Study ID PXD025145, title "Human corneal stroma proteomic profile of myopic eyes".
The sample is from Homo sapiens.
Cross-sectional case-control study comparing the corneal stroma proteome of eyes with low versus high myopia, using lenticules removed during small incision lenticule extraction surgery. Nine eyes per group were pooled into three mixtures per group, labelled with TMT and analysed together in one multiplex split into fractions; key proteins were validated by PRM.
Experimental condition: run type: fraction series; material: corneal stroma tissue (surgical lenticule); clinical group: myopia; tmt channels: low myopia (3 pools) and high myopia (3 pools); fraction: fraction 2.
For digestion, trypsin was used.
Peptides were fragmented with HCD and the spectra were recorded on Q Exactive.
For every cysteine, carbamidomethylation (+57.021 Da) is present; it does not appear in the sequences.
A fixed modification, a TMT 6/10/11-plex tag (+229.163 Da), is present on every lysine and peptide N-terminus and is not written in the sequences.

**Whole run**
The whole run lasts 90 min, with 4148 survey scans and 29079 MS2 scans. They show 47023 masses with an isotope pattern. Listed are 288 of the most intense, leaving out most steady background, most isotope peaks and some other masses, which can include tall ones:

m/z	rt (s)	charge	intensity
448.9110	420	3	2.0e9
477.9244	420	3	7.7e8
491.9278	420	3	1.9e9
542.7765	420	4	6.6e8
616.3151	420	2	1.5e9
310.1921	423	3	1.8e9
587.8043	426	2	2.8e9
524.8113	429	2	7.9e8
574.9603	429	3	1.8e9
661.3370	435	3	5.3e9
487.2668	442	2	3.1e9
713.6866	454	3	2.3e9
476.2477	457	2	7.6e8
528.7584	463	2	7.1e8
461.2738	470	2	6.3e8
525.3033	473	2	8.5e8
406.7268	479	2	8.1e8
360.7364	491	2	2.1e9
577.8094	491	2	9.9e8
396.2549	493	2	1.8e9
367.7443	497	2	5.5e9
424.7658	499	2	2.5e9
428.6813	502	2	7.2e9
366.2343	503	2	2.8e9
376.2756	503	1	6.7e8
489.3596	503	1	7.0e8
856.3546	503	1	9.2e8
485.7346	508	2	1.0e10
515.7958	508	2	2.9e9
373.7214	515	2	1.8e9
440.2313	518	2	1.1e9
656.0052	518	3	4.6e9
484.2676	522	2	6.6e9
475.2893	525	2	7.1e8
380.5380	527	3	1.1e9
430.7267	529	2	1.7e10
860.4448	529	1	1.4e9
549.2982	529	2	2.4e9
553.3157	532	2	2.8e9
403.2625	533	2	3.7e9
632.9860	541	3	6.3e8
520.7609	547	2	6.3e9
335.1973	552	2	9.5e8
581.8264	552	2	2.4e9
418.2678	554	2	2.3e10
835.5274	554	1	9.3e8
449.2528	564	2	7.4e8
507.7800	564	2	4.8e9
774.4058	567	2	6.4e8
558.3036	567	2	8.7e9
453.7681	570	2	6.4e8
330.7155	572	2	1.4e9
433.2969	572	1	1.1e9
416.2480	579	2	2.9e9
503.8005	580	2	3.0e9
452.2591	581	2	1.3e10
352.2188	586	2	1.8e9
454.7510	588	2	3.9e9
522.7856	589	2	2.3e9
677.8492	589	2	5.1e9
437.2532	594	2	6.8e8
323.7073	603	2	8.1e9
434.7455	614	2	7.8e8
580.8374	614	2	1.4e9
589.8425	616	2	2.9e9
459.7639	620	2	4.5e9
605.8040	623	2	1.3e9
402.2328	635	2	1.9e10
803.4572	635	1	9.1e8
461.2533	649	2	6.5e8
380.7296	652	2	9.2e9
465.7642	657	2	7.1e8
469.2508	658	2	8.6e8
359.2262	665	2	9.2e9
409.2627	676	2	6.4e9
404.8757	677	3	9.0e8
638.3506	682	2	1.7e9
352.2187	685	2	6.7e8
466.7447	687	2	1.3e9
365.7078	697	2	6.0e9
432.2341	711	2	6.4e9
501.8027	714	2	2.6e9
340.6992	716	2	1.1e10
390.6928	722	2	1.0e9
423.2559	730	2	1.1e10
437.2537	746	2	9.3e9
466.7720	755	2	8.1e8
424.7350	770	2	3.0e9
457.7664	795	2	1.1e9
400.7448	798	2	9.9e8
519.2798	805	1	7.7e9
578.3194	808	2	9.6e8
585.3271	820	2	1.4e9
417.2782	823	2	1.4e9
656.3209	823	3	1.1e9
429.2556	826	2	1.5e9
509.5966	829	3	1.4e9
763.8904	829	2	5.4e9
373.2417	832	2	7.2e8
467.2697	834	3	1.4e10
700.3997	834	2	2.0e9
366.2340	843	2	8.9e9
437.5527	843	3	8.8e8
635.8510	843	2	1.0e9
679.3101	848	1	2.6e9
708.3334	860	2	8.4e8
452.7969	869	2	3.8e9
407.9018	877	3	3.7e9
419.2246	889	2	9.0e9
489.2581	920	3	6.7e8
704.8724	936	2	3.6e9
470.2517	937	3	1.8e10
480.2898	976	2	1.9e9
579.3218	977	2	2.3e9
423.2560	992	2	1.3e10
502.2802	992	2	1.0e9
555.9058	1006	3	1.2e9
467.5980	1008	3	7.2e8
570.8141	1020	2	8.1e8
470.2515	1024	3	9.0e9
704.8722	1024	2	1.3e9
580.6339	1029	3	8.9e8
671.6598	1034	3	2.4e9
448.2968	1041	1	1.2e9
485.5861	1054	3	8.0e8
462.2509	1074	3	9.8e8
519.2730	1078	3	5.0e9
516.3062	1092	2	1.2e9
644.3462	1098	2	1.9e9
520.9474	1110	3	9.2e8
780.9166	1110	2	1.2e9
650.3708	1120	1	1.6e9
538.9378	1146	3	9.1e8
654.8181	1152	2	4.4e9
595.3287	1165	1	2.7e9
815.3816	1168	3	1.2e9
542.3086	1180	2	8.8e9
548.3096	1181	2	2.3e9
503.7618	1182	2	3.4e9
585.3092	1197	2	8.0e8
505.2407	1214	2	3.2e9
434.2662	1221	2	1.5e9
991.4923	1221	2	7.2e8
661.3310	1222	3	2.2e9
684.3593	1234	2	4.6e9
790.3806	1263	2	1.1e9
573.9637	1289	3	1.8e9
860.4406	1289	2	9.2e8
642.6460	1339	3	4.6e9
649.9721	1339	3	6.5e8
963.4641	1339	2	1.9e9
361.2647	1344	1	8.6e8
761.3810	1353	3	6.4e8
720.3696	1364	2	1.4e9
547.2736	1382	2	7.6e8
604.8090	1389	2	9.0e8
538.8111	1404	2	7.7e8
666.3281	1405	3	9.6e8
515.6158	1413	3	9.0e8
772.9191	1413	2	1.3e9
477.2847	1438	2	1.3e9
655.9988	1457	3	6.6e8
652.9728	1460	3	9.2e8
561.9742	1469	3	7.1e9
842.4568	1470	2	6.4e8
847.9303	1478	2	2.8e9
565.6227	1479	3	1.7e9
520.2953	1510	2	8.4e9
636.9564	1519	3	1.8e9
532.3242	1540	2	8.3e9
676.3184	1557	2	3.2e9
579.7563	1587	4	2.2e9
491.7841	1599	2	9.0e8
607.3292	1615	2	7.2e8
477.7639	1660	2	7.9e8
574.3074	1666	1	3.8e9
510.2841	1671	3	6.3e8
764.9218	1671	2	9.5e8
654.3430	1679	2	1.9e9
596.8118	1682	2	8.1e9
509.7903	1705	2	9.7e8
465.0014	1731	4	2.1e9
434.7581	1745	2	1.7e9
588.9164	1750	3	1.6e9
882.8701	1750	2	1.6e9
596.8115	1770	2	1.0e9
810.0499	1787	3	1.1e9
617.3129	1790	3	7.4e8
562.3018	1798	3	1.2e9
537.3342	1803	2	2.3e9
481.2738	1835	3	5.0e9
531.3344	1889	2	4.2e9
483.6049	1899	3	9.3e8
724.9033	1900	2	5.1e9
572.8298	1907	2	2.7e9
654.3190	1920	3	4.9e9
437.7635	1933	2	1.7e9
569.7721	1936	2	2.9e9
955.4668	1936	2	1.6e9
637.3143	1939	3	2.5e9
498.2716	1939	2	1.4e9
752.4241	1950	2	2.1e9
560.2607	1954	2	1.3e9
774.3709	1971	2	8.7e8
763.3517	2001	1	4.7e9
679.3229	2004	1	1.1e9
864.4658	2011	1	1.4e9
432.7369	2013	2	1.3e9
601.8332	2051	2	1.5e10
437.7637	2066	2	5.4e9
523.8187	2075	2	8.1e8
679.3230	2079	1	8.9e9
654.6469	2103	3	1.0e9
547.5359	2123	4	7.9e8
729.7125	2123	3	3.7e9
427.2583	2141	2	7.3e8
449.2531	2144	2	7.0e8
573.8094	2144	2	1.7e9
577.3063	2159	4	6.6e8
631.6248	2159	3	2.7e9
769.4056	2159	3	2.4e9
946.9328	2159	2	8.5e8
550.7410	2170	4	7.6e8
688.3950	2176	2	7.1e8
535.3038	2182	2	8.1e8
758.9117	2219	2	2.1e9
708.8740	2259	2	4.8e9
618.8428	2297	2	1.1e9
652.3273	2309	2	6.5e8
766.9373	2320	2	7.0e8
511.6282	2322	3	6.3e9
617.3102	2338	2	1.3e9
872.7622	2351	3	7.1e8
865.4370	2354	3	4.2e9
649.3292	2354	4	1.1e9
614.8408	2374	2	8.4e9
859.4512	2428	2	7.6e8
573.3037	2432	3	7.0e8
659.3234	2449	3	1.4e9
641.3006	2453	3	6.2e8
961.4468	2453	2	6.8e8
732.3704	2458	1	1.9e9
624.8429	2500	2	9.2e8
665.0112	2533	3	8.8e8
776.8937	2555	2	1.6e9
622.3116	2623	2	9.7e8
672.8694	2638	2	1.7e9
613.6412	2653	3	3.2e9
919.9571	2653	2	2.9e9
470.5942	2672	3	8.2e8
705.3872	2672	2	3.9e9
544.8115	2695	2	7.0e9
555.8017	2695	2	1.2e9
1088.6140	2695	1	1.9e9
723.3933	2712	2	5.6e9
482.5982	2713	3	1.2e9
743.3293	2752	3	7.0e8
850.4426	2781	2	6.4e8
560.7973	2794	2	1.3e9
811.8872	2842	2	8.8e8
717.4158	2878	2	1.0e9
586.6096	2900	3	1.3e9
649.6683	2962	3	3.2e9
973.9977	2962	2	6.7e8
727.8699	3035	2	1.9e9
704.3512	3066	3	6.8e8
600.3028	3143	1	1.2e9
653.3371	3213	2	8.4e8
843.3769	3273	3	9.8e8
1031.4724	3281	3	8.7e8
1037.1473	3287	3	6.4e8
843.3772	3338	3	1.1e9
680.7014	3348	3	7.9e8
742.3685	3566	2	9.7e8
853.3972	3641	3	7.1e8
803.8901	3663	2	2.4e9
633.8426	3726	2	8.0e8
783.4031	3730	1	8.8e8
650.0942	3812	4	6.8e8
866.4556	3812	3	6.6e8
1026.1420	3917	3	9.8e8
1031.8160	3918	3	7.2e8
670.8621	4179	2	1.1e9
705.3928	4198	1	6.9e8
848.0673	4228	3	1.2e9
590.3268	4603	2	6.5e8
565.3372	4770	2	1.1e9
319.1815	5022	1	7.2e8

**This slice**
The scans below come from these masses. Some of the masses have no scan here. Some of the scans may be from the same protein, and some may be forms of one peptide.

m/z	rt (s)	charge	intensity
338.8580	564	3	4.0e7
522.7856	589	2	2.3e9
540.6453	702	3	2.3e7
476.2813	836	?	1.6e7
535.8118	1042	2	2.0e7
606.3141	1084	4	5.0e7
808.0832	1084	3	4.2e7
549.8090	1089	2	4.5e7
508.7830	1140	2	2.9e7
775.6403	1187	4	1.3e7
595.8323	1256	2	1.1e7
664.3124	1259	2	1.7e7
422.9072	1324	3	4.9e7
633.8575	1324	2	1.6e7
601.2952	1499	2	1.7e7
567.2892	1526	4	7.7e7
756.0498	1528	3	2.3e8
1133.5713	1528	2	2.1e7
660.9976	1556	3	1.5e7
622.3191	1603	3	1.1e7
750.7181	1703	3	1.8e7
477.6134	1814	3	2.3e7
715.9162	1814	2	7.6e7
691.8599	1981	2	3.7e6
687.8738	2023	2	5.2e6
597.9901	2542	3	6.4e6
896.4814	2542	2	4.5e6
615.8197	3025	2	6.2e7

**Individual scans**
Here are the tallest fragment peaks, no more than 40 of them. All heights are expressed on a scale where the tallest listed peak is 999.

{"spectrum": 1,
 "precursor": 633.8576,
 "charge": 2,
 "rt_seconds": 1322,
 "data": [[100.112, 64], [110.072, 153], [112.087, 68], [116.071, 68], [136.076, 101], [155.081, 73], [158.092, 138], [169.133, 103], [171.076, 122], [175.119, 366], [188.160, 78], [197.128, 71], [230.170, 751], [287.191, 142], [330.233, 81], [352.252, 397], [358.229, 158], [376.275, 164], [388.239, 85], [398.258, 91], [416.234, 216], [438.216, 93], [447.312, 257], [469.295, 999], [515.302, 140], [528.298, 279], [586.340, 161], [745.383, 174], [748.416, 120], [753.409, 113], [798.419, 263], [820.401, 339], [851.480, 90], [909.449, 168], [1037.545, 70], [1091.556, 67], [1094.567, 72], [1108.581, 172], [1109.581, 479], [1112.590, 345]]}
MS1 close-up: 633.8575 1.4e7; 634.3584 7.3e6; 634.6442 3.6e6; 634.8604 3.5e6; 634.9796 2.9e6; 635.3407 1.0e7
Assignment: GEVAPDAK and a sodium ion in place of a proton (+21.982 Da), position not fixed by the fragments, 0.90
Identified fragments: {"230.170": "cleaved tag", "820.401": "b6", "447.312": "y2", "416.234": "b2", "376.275": "y1", "586.340": "b4", "287.191": "b1", "515.302": "b3", "851.480": "y6", "388.239": "a2"}

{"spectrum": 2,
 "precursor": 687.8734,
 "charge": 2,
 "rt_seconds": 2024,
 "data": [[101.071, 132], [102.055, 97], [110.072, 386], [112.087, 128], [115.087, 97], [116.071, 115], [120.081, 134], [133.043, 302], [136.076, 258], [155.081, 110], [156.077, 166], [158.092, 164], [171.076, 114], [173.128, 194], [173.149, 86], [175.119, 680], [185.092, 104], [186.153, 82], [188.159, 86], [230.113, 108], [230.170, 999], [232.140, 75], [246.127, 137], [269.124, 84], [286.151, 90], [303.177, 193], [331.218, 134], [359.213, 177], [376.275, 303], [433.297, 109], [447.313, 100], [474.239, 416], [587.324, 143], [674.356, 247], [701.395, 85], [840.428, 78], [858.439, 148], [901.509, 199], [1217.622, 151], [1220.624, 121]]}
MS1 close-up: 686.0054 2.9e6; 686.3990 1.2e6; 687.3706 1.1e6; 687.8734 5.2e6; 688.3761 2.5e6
Assignment: EDLSPSITQR, 0.99
Identified fragments: {"230.170": "cleaved tag", "175.119": "y1", "474.239": "b2", "674.356": "b4", "901.509": "y8", "303.177": "y2", "359.213": "b1", "158.092": "y1-NH3", "858.439": "b6", "587.324": "b3", "331.218": "a1", "101.071": "imm. Q", "112.087": "imm. R-NH3", "102.055": "imm. E", "286.151": "y2-NH3", "701.395": "y6", "840.428": "b6-H2O"}

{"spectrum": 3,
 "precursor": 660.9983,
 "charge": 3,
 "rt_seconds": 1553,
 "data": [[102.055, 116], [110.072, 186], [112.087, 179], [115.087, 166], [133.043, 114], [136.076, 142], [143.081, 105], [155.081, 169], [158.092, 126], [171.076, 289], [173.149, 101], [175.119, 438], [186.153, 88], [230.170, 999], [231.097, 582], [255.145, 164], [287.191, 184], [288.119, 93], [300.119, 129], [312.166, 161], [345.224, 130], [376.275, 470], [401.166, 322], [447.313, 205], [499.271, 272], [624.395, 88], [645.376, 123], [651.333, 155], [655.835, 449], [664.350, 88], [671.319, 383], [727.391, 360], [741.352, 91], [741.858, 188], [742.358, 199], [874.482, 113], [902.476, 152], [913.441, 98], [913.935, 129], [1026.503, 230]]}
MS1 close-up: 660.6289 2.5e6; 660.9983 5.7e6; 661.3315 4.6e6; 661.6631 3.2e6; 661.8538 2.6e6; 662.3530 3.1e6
Assignment: GPN[+0.9840]GDAGRP[+15.9949]GEPGLMGPR, 0.75
Identified fragments: {"230.170": "cleaved tag", "655.835": "y13++", "175.119": "y1", "671.319": "b5", "727.391": "y7", "499.271": "b3", "1026.503": "y10", "742.358": "b6", "741.858": "y15++", "287.191": "b1", "112.087": "imm. R-NH3", "255.145": "y2-NH3", "312.166": "y3-NH3", "300.119": "int(P[+15.9949]GE)", "158.092": "y1-NH3", "102.055": "imm. E"}

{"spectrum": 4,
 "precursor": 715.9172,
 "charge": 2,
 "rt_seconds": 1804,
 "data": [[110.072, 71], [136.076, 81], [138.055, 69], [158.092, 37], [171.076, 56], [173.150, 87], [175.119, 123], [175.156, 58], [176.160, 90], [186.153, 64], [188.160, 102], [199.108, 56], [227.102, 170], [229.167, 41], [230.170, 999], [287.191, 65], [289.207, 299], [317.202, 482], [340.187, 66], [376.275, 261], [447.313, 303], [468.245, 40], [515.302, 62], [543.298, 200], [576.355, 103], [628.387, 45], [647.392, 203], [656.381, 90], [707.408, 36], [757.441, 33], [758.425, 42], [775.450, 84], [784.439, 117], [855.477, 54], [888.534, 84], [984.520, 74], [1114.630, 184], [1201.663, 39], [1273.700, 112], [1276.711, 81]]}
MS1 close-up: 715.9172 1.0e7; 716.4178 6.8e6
Assignment: SPELQAEAK, 0.99
Identified fragments: {"230.170": "cleaved tag", "317.202": "b1", "447.313": "y2", "289.207": "a1", "376.275": "y1", "647.392": "y4", "543.298": "b3", "1114.630": "y8", "227.102": "int(PE)", "784.439": "b5", "576.355": "y3", "656.381": "b4", "888.534": "y6", "775.450": "y5", "984.520": "b7", "340.187": "int(PEL)", "515.302": "a3", "199.108": "int(PE-CO)", "855.477": "b6", "628.387": "a4", "758.425": "y5-NH3", "468.245": "int(PELQ)", "707.408": "parent-NH3++", "757.441": "y5-H2O"}

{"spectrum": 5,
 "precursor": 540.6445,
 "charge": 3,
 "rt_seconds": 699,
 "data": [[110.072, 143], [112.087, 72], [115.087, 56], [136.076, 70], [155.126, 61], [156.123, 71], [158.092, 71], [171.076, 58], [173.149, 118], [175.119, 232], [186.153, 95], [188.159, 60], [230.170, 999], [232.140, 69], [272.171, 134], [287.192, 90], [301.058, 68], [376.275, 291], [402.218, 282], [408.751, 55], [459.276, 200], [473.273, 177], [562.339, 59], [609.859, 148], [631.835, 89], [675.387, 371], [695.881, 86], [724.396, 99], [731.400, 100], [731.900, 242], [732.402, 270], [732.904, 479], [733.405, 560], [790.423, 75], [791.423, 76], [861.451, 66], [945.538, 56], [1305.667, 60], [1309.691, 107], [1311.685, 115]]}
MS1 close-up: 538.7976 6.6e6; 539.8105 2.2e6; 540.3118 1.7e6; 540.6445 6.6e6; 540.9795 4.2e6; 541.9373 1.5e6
Assignment: GDKGEP[+15.9949]GEK, 0.90
Identified fragments: {"230.170": "cleaved tag", "675.387": "y4", "376.275": "y1", "402.218": "b2", "473.273": "b5++", "609.859": "y7++", "287.192": "b1", "861.451": "y6", "562.339": "y3", "945.538": "b5", "408.751": "b4++"}

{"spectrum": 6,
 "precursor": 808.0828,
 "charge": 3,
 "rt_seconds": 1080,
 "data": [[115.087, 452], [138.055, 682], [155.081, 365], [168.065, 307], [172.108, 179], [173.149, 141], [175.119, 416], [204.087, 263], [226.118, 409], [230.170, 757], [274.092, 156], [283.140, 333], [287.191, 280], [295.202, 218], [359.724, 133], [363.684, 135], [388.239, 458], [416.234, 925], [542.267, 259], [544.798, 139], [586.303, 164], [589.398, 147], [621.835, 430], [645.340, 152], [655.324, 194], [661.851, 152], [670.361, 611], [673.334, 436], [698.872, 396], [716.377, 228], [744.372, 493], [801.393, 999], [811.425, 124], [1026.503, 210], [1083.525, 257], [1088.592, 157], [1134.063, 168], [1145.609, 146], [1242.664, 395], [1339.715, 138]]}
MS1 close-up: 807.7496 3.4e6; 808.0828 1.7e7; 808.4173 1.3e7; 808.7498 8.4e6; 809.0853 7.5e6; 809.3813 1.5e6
Assignment: GEP[+15.9949]GSAGPQGPPGPSGEEGKR, 0.75
Identified fragments: {"801.393": "b7", "416.234": "b2", "230.170": "cleaved tag", "670.361": "y11++", "744.372": "b6", "388.239": "a2", "673.334": "b5", "621.835": "y10++", "175.119": "y1", "226.118": "int(PQ)", "698.872": "y12++", "1242.664": "y10", "155.081": "int(GP)", "283.140": "int(GPQ)", "287.191": "b1", "1083.525": "b10", "716.377": "a6", "295.202": "y3++", "1026.503": "b9", "655.324": "b5-H2O", "586.303": "b4", "1088.592": "y8", "661.851": "y11-NH3++", "645.340": "a5", "589.398": "y3", "1145.609": "y9", "544.798": "y8++", "1339.715": "y11", "359.724": "y4++", "811.425": "y14++"}

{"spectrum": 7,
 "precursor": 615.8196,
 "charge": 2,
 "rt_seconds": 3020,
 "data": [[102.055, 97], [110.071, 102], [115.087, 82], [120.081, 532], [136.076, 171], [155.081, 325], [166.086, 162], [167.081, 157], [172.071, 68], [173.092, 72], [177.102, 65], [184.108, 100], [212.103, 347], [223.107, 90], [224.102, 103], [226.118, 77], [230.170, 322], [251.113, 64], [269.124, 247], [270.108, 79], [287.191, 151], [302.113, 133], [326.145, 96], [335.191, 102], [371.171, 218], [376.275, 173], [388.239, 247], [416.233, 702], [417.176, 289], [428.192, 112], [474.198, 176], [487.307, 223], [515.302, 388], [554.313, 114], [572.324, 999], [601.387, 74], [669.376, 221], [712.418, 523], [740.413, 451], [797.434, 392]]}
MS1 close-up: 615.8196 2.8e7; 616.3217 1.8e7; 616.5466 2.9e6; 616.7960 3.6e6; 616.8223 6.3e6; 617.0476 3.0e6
Assignment: GEVGPAGPNGF, 0.99
Identified fragments: {"572.324": "b4", "416.233": "b2", "120.081": "imm. F", "712.418": "a6", "740.413": "b6", "797.434": "b7", "515.302": "b3", "212.103": "int(PN)", "155.081": "int(GP)", "230.170": "cleaved tag", "417.176": "y4-NH3", "269.124": "int(GPN)", "388.239": "a2", "487.307": "a3", "669.376": "b5", "474.198": "y5-NH3", "166.086": "y1", "287.191": "b1", "554.313": "b4-H2O", "184.108": "int(PN-CO)", "102.055": "imm. E", "326.145": "int(GPNG)", "223.107": "y2", "226.118": "int(GPA)", "172.071": "int(NG)"}

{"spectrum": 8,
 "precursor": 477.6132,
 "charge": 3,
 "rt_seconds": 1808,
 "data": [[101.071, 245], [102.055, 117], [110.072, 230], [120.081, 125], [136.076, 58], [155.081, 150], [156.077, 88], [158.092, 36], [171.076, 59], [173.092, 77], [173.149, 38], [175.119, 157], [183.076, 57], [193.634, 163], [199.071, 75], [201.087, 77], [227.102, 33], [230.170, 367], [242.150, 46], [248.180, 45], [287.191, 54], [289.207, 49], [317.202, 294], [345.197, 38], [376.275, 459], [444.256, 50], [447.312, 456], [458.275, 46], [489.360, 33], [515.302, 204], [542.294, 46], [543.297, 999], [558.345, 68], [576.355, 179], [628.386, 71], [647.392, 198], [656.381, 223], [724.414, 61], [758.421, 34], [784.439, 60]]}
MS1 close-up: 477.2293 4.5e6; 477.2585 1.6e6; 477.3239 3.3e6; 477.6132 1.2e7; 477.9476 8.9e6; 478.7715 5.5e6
Same neutral mass as scan 4, in a different charge state and at about the same time. Shared peaks include scan 4's b1, b3, b4, b5, y1, y2, y3 and y4.
Assignment: SPELQAEAK, 0.99
Identified fragments: {"543.297": "b3", "376.275": "y1", "447.312": "y2", "230.170": "cleaved tag", "317.202": "b1", "101.071": "imm. Q", "656.381": "b4", "515.302": "a3", "647.392": "y4", "576.355": "y3", "102.055": "imm. E", "201.087": "int(AE)", "173.092": "int(AE-CO)", "628.386": "a4", "558.345": "y3-H2O", "784.439": "b5", "183.076": "int(AE-H2O)", "289.207": "a1", "242.150": "int(LQ)", "758.421": "y5-NH3", "227.102": "int(PE)"}

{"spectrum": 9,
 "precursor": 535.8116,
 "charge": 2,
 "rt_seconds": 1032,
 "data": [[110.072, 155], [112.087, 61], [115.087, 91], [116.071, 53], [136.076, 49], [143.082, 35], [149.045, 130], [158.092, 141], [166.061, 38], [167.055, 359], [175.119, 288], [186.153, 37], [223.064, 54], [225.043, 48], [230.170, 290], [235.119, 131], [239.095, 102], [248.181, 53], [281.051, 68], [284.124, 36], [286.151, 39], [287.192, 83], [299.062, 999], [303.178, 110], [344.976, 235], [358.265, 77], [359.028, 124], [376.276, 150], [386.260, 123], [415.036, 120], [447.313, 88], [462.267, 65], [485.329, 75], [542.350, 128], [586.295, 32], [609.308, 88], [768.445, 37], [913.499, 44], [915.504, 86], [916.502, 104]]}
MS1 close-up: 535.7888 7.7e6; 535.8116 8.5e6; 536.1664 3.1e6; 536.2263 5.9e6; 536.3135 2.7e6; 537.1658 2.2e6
Assignment: GVVGPQ[+0.9840]GAR, 0.98
Identified fragments: {"230.170": "cleaved tag", "175.119": "y1", "158.092": "y1-NH3", "542.350": "b4", "386.260": "b2", "303.178": "y3", "287.192": "b1", "358.265": "a2", "485.329": "b3", "112.087": "imm. R-NH3", "286.151": "y3-NH3", "768.445": "b6", "284.124": "int(GPQ[+0.9840])", "586.295": "y6"}

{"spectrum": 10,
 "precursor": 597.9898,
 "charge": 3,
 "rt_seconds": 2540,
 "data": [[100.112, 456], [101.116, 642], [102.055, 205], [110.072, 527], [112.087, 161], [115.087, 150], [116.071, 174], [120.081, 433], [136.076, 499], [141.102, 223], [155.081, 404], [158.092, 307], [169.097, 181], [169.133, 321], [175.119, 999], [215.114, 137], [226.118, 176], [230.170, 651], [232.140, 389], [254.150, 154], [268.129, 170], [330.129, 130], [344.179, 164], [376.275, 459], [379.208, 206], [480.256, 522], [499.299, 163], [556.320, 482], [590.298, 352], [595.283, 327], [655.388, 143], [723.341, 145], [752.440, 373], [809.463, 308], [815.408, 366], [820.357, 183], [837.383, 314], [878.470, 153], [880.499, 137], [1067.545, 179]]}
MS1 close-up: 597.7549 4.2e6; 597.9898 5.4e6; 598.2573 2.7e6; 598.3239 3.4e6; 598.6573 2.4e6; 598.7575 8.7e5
Assignment: GETGPSGPVGPAGAVGPR, 0.90
Identified fragments: {"175.119": "y1", "230.170": "cleaved tag", "556.320": "y6", "815.408": "b7", "158.092": "y1-NH3", "102.055": "imm. E", "499.299": "y5", "112.087": "imm. R-NH3", "880.499": "y10"}

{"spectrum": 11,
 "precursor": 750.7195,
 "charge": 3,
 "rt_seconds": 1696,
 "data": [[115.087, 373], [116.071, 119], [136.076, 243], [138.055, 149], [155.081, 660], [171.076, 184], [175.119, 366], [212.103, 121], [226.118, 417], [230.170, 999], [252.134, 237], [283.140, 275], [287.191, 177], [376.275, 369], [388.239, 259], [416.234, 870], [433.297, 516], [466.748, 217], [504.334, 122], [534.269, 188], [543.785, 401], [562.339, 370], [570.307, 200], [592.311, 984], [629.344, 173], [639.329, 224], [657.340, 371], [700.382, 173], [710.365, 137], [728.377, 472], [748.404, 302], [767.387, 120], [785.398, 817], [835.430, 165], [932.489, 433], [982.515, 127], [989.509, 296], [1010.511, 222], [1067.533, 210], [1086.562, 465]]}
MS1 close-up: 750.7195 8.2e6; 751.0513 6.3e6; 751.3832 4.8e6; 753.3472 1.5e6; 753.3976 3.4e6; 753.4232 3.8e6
Assignment: GEPGSAGPQGPPGPSGEEGK, 0.99
Identified fragments: {"230.170": "cleaved tag", "592.311": "y10++", "416.234": "b2", "785.398": "b7", "155.081": "int(PG)", "433.297": "y2", "728.377": "b6", "1086.562": "y9", "932.489": "y7", "226.118": "int(PQ)", "543.785": "y9++", "657.340": "b5", "562.339": "y3", "376.275": "y1", "748.404": "y5", "989.509": "y8", "283.140": "int(GPQ)", "388.239": "a2", "252.134": "int(GPP)", "639.329": "b5-H2O", "1010.511": "b9", "466.748": "y7++", "1067.533": "b10", "570.307": "b4", "534.269": "int(PQGPPG)", "287.191": "b1", "700.382": "a6", "629.344": "a5", "835.430": "y6", "710.365": "b6-H2O", "982.515": "a9", "767.387": "b7-H2O"}

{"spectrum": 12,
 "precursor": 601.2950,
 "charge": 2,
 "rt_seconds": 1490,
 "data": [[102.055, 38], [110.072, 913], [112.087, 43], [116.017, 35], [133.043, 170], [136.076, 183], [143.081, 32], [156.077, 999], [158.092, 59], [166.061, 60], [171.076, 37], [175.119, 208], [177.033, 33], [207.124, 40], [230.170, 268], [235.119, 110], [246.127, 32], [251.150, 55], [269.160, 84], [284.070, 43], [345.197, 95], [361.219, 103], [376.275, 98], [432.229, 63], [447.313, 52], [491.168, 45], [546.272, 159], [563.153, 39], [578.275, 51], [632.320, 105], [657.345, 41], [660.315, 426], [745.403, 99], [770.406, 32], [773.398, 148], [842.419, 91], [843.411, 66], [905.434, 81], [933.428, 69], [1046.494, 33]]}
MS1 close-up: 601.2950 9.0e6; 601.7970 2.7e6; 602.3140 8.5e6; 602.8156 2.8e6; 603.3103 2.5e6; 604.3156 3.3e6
Assignment: DSNNLCLH, 0.99
Identified fragments: {"156.077": "y1", "110.072": "imm. H", "660.315": "b4", "230.170": "cleaved tag", "133.043": "imm. C(cam)", "546.272": "b3", "773.398": "b5", "632.320": "a4", "745.403": "a5", "345.197": "b1", "269.160": "y2", "905.434": "a6", "933.428": "b6", "432.229": "b2", "251.150": "y2-H2O"}

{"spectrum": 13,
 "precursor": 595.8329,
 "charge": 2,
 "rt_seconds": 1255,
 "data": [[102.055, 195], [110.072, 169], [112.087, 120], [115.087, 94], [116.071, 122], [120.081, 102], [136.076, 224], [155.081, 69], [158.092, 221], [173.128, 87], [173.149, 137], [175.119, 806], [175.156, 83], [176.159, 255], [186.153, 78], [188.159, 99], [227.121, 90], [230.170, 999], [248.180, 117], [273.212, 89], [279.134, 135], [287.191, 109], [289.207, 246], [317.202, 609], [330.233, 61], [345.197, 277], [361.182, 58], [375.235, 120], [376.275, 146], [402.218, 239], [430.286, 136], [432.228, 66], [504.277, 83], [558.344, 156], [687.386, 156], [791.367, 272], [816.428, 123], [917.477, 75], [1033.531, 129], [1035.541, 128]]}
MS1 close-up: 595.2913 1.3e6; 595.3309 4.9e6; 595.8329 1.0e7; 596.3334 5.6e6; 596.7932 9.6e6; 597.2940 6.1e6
Assignment: SLQEETVR, 0.99
Identified fragments: {"230.170": "cleaved tag", "175.119": "y1", "317.202": "b1", "289.207": "a1", "158.092": "y1-NH3", "102.055": "imm. E", "558.344": "b3", "687.386": "b4", "430.286": "b2", "816.428": "b5", "375.235": "y3", "112.087": "imm. R-NH3", "504.277": "y4", "917.477": "b6"}

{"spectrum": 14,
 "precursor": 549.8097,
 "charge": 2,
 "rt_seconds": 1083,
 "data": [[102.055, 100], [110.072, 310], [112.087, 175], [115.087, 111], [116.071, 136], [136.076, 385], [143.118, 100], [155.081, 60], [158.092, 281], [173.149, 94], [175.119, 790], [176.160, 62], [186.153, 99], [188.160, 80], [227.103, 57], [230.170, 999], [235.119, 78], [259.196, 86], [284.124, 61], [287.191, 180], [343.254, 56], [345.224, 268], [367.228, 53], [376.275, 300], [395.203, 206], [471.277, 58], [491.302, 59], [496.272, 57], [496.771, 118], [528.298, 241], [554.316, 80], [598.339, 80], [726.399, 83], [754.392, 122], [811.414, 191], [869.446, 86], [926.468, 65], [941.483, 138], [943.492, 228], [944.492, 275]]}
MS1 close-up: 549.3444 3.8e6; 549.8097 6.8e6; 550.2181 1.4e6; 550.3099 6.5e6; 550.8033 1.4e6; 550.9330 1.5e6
Assignment: GPSGPQ[+0.9840]GIR, 0.98
Identified fragments: {"230.170": "cleaved tag", "175.119": "y1", "158.092": "y1-NH3", "345.224": "y3", "528.298": "b4", "811.414": "b7", "287.191": "b1", "112.087": "imm. R-NH3", "754.392": "b6", "259.196": "a1", "726.399": "a6", "284.124": "int(GPQ[+0.9840])", "471.277": "b3"}

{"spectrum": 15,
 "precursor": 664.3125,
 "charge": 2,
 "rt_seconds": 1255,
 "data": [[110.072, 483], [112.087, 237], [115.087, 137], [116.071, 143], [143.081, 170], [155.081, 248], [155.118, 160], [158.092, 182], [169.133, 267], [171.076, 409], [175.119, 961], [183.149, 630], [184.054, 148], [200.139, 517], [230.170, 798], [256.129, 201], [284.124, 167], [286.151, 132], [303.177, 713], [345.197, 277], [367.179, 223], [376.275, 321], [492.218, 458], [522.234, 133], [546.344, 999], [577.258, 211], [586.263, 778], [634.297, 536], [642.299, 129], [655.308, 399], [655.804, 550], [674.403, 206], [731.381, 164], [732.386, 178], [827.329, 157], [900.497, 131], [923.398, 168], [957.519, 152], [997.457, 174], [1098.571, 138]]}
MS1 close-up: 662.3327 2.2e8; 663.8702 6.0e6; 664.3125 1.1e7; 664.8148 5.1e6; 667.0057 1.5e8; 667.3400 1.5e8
Assignment: DGGAWGTEQR + a sodium ion in place of a proton (+21.982 Da) (site open), 0.35
Identified fragments: {"175.119": "y1", "230.170": "cleaved tag", "303.177": "y2", "655.804": "parent-NH3++", "492.218": "y9++", "655.308": "parent-H2O++", "345.197": "b1", "112.087": "imm. R-NH3", "158.092": "y1-NH3", "286.151": "y2-NH3"}

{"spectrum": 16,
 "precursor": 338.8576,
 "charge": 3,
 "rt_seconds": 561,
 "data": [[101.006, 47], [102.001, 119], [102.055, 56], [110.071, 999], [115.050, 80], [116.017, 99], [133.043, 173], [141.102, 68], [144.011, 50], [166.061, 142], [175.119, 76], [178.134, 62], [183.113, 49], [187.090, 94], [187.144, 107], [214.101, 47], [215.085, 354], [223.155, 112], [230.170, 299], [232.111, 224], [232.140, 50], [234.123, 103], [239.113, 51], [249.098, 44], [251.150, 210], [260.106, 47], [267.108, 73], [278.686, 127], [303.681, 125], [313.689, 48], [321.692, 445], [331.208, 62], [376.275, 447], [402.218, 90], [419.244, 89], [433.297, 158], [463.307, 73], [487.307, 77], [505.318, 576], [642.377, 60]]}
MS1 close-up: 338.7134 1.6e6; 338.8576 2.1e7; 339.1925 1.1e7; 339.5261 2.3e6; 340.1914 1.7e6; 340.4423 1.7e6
Assignment: GDQGPVGR, 0.90
Identified fragments: {"230.170": "cleaved tag", "402.218": "b2", "175.119": "y1", "331.208": "y3", "232.140": "y2"}

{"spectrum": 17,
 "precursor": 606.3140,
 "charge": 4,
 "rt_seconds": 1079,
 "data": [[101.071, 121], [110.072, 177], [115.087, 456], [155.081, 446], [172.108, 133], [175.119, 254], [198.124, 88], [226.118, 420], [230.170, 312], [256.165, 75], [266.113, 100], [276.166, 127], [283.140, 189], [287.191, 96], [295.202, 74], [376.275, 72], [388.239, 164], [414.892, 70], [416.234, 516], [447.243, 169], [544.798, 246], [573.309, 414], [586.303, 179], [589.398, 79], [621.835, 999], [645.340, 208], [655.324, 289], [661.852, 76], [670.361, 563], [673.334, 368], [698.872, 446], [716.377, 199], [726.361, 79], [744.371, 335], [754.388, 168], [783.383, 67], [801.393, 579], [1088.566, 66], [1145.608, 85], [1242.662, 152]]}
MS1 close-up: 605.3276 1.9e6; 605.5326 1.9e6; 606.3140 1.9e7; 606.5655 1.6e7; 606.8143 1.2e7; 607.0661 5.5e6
Assignment: GEP[+15.9949]GSAGPQGPPGPSGEEGKR, 0.75
Identified fragments: {"621.835": "y10++", "801.393": "b7", "670.361": "y11++", "416.234": "b2", "698.872": "y12++", "155.081": "int(GP)", "226.118": "int(PQ)", "573.309": "y9++", "673.334": "b5", "744.371": "b6", "230.170": "cleaved tag", "655.324": "b5-H2O", "175.119": "y1", "544.798": "y8++", "645.340": "a5", "716.377": "a6", "283.140": "int(GPQ)", "586.303": "b4", "447.243": "y11+++", "754.388": "y13-NH3++", "388.239": "a2", "1242.662": "y10", "101.071": "imm. Q", "287.191": "b1", "198.124": "int(PQ-CO)", "1145.608": "y9", "726.361": "b6-H2O", "589.398": "y3", "661.852": "y11-NH3++", "295.202": "y3++", "414.892": "y10+++", "783.383": "b7-H2O"}

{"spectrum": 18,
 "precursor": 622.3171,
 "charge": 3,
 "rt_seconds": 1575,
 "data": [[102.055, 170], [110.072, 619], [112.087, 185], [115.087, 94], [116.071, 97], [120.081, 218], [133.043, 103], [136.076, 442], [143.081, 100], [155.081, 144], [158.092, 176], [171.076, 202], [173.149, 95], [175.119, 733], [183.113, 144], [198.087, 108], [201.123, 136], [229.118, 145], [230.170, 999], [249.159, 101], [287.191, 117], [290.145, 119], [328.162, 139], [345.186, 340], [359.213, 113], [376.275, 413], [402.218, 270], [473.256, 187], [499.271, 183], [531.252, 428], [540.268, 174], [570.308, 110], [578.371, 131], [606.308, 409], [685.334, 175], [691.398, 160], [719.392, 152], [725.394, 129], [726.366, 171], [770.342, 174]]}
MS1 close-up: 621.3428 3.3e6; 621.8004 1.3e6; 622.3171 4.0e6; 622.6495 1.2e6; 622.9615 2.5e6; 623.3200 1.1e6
Assignment: GP[+15.9949]NGEAGSAGPP[+15.9949]GPP[+15.9949]GLR, 0.15; GPNGEAGSAGP[+15.9949]P[+15.9949]GPP[+15.9949]GLR, 0.15
Identified fragments (first sequence): {"230.170": "cleaved tag", "175.119": "y1", "112.087": "imm. R-NH3", "158.092": "y1-NH3", "102.055": "imm. E", "725.394": "y7", "287.191": "b1"}

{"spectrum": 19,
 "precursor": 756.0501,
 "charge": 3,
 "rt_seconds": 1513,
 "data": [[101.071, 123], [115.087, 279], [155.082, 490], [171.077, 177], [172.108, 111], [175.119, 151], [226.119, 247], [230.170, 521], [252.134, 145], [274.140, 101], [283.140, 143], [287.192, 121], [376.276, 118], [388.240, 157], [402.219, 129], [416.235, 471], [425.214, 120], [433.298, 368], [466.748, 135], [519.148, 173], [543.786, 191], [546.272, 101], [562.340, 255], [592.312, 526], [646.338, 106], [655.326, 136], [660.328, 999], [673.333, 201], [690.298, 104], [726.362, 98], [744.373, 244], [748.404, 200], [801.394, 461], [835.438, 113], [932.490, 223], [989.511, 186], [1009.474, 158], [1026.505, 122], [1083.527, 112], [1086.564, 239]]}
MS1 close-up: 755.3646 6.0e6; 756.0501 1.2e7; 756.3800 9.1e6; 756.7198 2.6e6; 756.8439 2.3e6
Against scan 11, the neutral mass is about 15.99 Da heavier. The peaks in common include that scan's y5, y6, y7, y7++, y8, y9, y9++ and y10++. Moved by the same mass: that scan's b5 to 673.333, b6 to 744.373, b7 to 801.394, b9 to 1026.505, b10 to 1083.527.
Assignment: GEP[+15.9949]GSAGPQGPPGPSGEEGK, 0.70
Identified fragments: {"592.312": "y10++", "230.170": "cleaved tag", "155.082": "int(GP)", "416.235": "b2", "801.394": "b7", "433.298": "y2", "562.340": "y3", "226.119": "int(PQ)", "744.373": "b6", "1086.564": "y9", "932.490": "y7", "673.333": "b5", "748.404": "y5", "543.786": "y9++", "989.511": "y8", "171.077": "int(P[+15.9949]G)", "1009.474": "b9-NH3", "388.240": "a2", "252.134": "int(GPP)", "283.140": "int(GPQ)", "655.326": "b5-H2O", "466.748": "y7++", "101.071": "imm. Q", "1026.505": "b9", "287.192": "b1", "376.276": "y1", "835.438": "y6", "1083.527": "b10", "726.362": "b6-H2O"}

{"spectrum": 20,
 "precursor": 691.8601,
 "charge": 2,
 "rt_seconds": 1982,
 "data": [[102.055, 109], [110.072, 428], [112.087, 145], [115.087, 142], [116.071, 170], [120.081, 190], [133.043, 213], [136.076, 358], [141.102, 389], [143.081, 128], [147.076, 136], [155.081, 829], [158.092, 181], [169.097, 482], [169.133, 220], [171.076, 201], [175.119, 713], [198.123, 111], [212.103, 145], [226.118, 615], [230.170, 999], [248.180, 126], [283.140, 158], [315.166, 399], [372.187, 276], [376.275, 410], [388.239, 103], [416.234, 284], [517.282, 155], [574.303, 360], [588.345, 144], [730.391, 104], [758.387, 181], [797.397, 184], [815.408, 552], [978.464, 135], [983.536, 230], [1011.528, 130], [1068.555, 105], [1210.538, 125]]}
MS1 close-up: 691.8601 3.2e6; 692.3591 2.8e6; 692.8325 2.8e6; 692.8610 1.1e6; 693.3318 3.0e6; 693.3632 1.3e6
Assignment: GETGPSGPVGPAGA, 0.99
Identified fragments: {"230.170": "cleaved tag", "226.118": "int(GPA)", "815.408": "b7", "315.166": "y4", "574.303": "b4", "416.234": "b2", "372.187": "y5", "983.536": "a9", "797.397": "b7-H2O", "758.387": "b6", "283.140": "int(GPAG)", "517.282": "b3", "147.076": "y2", "1011.528": "b9", "102.055": "imm. E", "1068.555": "b10", "730.391": "a6", "388.239": "a2"}

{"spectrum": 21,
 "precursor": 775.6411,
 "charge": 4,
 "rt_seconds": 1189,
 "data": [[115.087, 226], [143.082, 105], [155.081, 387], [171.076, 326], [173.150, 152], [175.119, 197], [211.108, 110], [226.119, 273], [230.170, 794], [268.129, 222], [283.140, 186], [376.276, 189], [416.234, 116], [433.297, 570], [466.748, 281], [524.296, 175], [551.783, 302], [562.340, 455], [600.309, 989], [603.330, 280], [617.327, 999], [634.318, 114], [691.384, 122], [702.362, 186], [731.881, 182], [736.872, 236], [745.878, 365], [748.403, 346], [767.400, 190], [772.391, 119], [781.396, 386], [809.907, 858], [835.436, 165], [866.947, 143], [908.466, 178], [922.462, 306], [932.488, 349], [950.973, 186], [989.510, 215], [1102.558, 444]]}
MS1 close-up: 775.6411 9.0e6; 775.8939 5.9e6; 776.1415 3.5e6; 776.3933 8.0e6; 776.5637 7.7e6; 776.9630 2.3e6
Assignment: not identified

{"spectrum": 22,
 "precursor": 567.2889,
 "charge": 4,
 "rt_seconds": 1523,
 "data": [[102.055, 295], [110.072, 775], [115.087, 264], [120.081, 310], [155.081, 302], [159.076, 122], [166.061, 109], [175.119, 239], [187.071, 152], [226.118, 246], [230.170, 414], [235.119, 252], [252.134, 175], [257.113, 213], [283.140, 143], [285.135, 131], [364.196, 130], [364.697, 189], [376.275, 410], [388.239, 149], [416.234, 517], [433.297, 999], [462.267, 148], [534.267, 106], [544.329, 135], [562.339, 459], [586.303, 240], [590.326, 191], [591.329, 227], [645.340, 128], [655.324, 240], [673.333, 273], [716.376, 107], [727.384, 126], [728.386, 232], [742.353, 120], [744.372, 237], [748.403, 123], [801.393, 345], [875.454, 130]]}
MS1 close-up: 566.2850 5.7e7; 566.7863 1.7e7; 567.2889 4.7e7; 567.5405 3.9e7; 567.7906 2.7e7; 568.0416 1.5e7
Assignment: GEP[+15.9949]GSAGPQGPPGPSGEEGK, 0.40
Identified fragments: {"433.297": "y2", "416.234": "b2", "562.339": "y3", "230.170": "cleaved tag", "376.275": "y1", "801.393": "b7", "155.081": "int(GP)", "102.055": "imm. E", "673.333": "b5", "226.118": "int(PQ)", "586.303": "b4", "655.324": "b5-H2O", "744.372": "b6", "252.134": "int(GPP)", "187.071": "int(GE)", "388.239": "a2", "283.140": "int(GPQ)", "544.329": "y3-H2O", "645.340": "a5", "748.403": "y5", "159.076": "int(SA)", "716.376": "a6", "534.267": "int(PQGPPG)"}

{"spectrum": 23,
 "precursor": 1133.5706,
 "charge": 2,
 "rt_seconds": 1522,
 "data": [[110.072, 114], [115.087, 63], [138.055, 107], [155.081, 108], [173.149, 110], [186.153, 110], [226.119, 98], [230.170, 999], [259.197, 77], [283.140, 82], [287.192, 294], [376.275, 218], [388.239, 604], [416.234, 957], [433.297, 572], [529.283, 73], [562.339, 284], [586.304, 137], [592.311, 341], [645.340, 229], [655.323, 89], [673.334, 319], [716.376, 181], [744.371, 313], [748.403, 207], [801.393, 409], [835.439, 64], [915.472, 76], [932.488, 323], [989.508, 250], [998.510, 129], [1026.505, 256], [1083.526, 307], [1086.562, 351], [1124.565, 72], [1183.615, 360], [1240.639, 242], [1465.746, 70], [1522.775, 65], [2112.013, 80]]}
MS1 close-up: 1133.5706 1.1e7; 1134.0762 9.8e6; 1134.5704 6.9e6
Compared with scan 11, the neutral mass is about 15.99 Da heavier. Shared peaks include that scan's y2, y3, y5, y6, y7, y8, y9 and y10++. Shifted by that mass: scan 11's b4 to 586.304, b5 to 673.334, b6 to 744.371, b7 to 801.393, b9 to 1026.505.
Assignment: GEP[+15.9949]GSAGPQGPPGPSGEEGK, 0.90
Identified fragments: {"230.170": "cleaved tag", "416.234": "b2", "388.239": "a2", "433.297": "y2", "801.393": "b7", "1183.615": "y10", "1086.562": "y9", "592.311": "y10++", "932.488": "y7", "673.334": "b5", "744.371": "b6", "1083.526": "b10", "287.192": "b1", "562.339": "y3", "1026.505": "b9", "989.508": "y8", "1240.639": "y11", "645.340": "a5", "376.275": "y1", "748.403": "y5", "716.376": "a6", "586.304": "b4", "998.510": "a9", "155.081": "int(GP)", "226.119": "int(PQ)", "655.323": "b5-H2O", "283.140": "int(GPQ)", "259.197": "a1", "529.283": "b3", "1124.565": "parent-H2O++", "1465.746": "y13", "1522.775": "y14", "835.439": "y6"}

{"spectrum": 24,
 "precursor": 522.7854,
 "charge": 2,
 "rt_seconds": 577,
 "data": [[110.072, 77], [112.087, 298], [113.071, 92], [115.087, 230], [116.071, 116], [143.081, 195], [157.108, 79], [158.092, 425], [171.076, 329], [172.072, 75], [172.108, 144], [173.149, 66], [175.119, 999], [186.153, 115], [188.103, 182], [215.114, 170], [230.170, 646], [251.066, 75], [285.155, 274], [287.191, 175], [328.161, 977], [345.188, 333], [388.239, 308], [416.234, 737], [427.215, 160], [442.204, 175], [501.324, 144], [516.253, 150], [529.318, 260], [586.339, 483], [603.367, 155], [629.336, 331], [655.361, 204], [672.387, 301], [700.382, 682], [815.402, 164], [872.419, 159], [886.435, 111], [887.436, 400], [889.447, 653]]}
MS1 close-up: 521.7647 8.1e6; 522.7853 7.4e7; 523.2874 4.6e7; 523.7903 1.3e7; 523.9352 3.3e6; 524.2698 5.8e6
Assignment: GEIGNP[+15.9949]GR, 0.75
Identified fragments: {"175.119": "y1", "328.161": "y3-NH3", "416.234": "b2", "700.382": "b5", "230.170": "cleaved tag", "586.339": "b4", "158.092": "y1-NH3", "345.188": "y3", "629.336": "y6", "171.076": "int(P[+15.9949]G)", "388.239": "a2", "672.387": "a5", "112.087": "imm. R-NH3", "285.155": "int(IGN)", "529.318": "b3", "143.081": "int(P[+15.9949]G-CO)", "442.204": "y4-NH3", "287.191": "b1", "215.114": "y2-NH3", "516.253": "y5", "501.324": "a3", "157.108": "y1-H2O", "172.072": "int(GN)"}

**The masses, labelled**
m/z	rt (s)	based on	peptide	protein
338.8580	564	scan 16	GDQGPVGR	COL1A2
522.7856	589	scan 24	GEIGNP[+15.9949]GR (uncertain)	COL1A2, if the peptide is right
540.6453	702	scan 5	GDKGEP[+15.9949]GEK	COL1A2
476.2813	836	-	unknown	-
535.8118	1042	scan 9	GVVGPQ[+0.9840]GAR	COL1A2
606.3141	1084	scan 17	GEP[+15.9949]GSAGPQGPPGPSGEEGKR (uncertain)	COL1A2, if the peptide is right
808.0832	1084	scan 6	GEP[+15.9949]GSAGPQGPPGPSGEEGKR (uncertain)	COL1A2, if the peptide is right
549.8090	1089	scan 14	GPSGPQ[+0.9840]GIR	COL1A2
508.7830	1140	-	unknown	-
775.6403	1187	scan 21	unknown	-
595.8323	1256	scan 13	SLQEETVR	COL1A2
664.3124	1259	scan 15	DGGAWGTEQR and a sodium ion in place of a proton (+21.982 Da), position not fixed by the fragments (only a guess)	LGALS1, if the peptide is right
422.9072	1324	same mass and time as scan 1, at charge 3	GEVAPDAK with a sodium ion in place of a proton (+21.982 Da) (unlocalised)	LGALS1
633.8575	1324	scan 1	GEVAPDAK with a sodium ion in place of a proton (+21.982 Da) (unlocalised)	LGALS1
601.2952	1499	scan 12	DSNNLCLH	LGALS1
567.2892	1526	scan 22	GEP[+15.9949]GSAGPQGPPGPSGEEGK (only a guess)	COL1A2, if the peptide is right
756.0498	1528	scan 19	GEP[+15.9949]GSAGPQGPPGPSGEEGK (uncertain)	COL1A2, if the peptide is right
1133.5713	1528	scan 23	GEP[+15.9949]GSAGPQGPPGPSGEEGK	COL1A2
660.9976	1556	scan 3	GPN[+0.9840]GDAGRP[+15.9949]GEPGLMGPR (uncertain)	COL1A2, if the peptide is right
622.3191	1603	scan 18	GP[+15.9949]NGEAGSAGPP[+15.9949]GPP[+15.9949]GLR (only a guess)	COL1A2, if the peptide is right
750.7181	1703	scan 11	GEPGSAGPQGPPGPSGEEGK	COL1A2
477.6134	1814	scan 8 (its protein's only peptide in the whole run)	SPELQAEAK	APOA2 (rests on one peptide)
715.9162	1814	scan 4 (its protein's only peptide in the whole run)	SPELQAEAK	APOA2 (rests on one peptide)
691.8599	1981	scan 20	GETGPSGPVGPAGA	COL1A2
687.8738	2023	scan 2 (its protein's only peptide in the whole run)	EDLSPSITQR	NID1 (rests on one peptide)
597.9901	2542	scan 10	GETGPSGPVGPAGAVGPR	COL1A2
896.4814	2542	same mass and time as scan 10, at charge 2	GETGPSGPVGPAGAVGPR	COL1A2
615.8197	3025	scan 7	GEVGPAGPNGF	COL1A2

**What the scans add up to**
- Scans 1 and 12: 2 peptides of Galectin-1 (LGALS1, P09382). These scans cover residues 22-29 and 38-45 of its 135 residues. Scan 15 may belong here too.
- Scans 5, 7, 9, 10, 11, 13, 14, 16, 20 and 23: 9 peptides of Collagen alpha-2(I) chain (COL1A2, P08123). These scans cover residues 24-31, 157-165, 361-380, 715-725, 823-830 and 979-1014 of its 1366 residues. Scans 3, 6, 17, 18, 19, 22 and 24 may belong here too.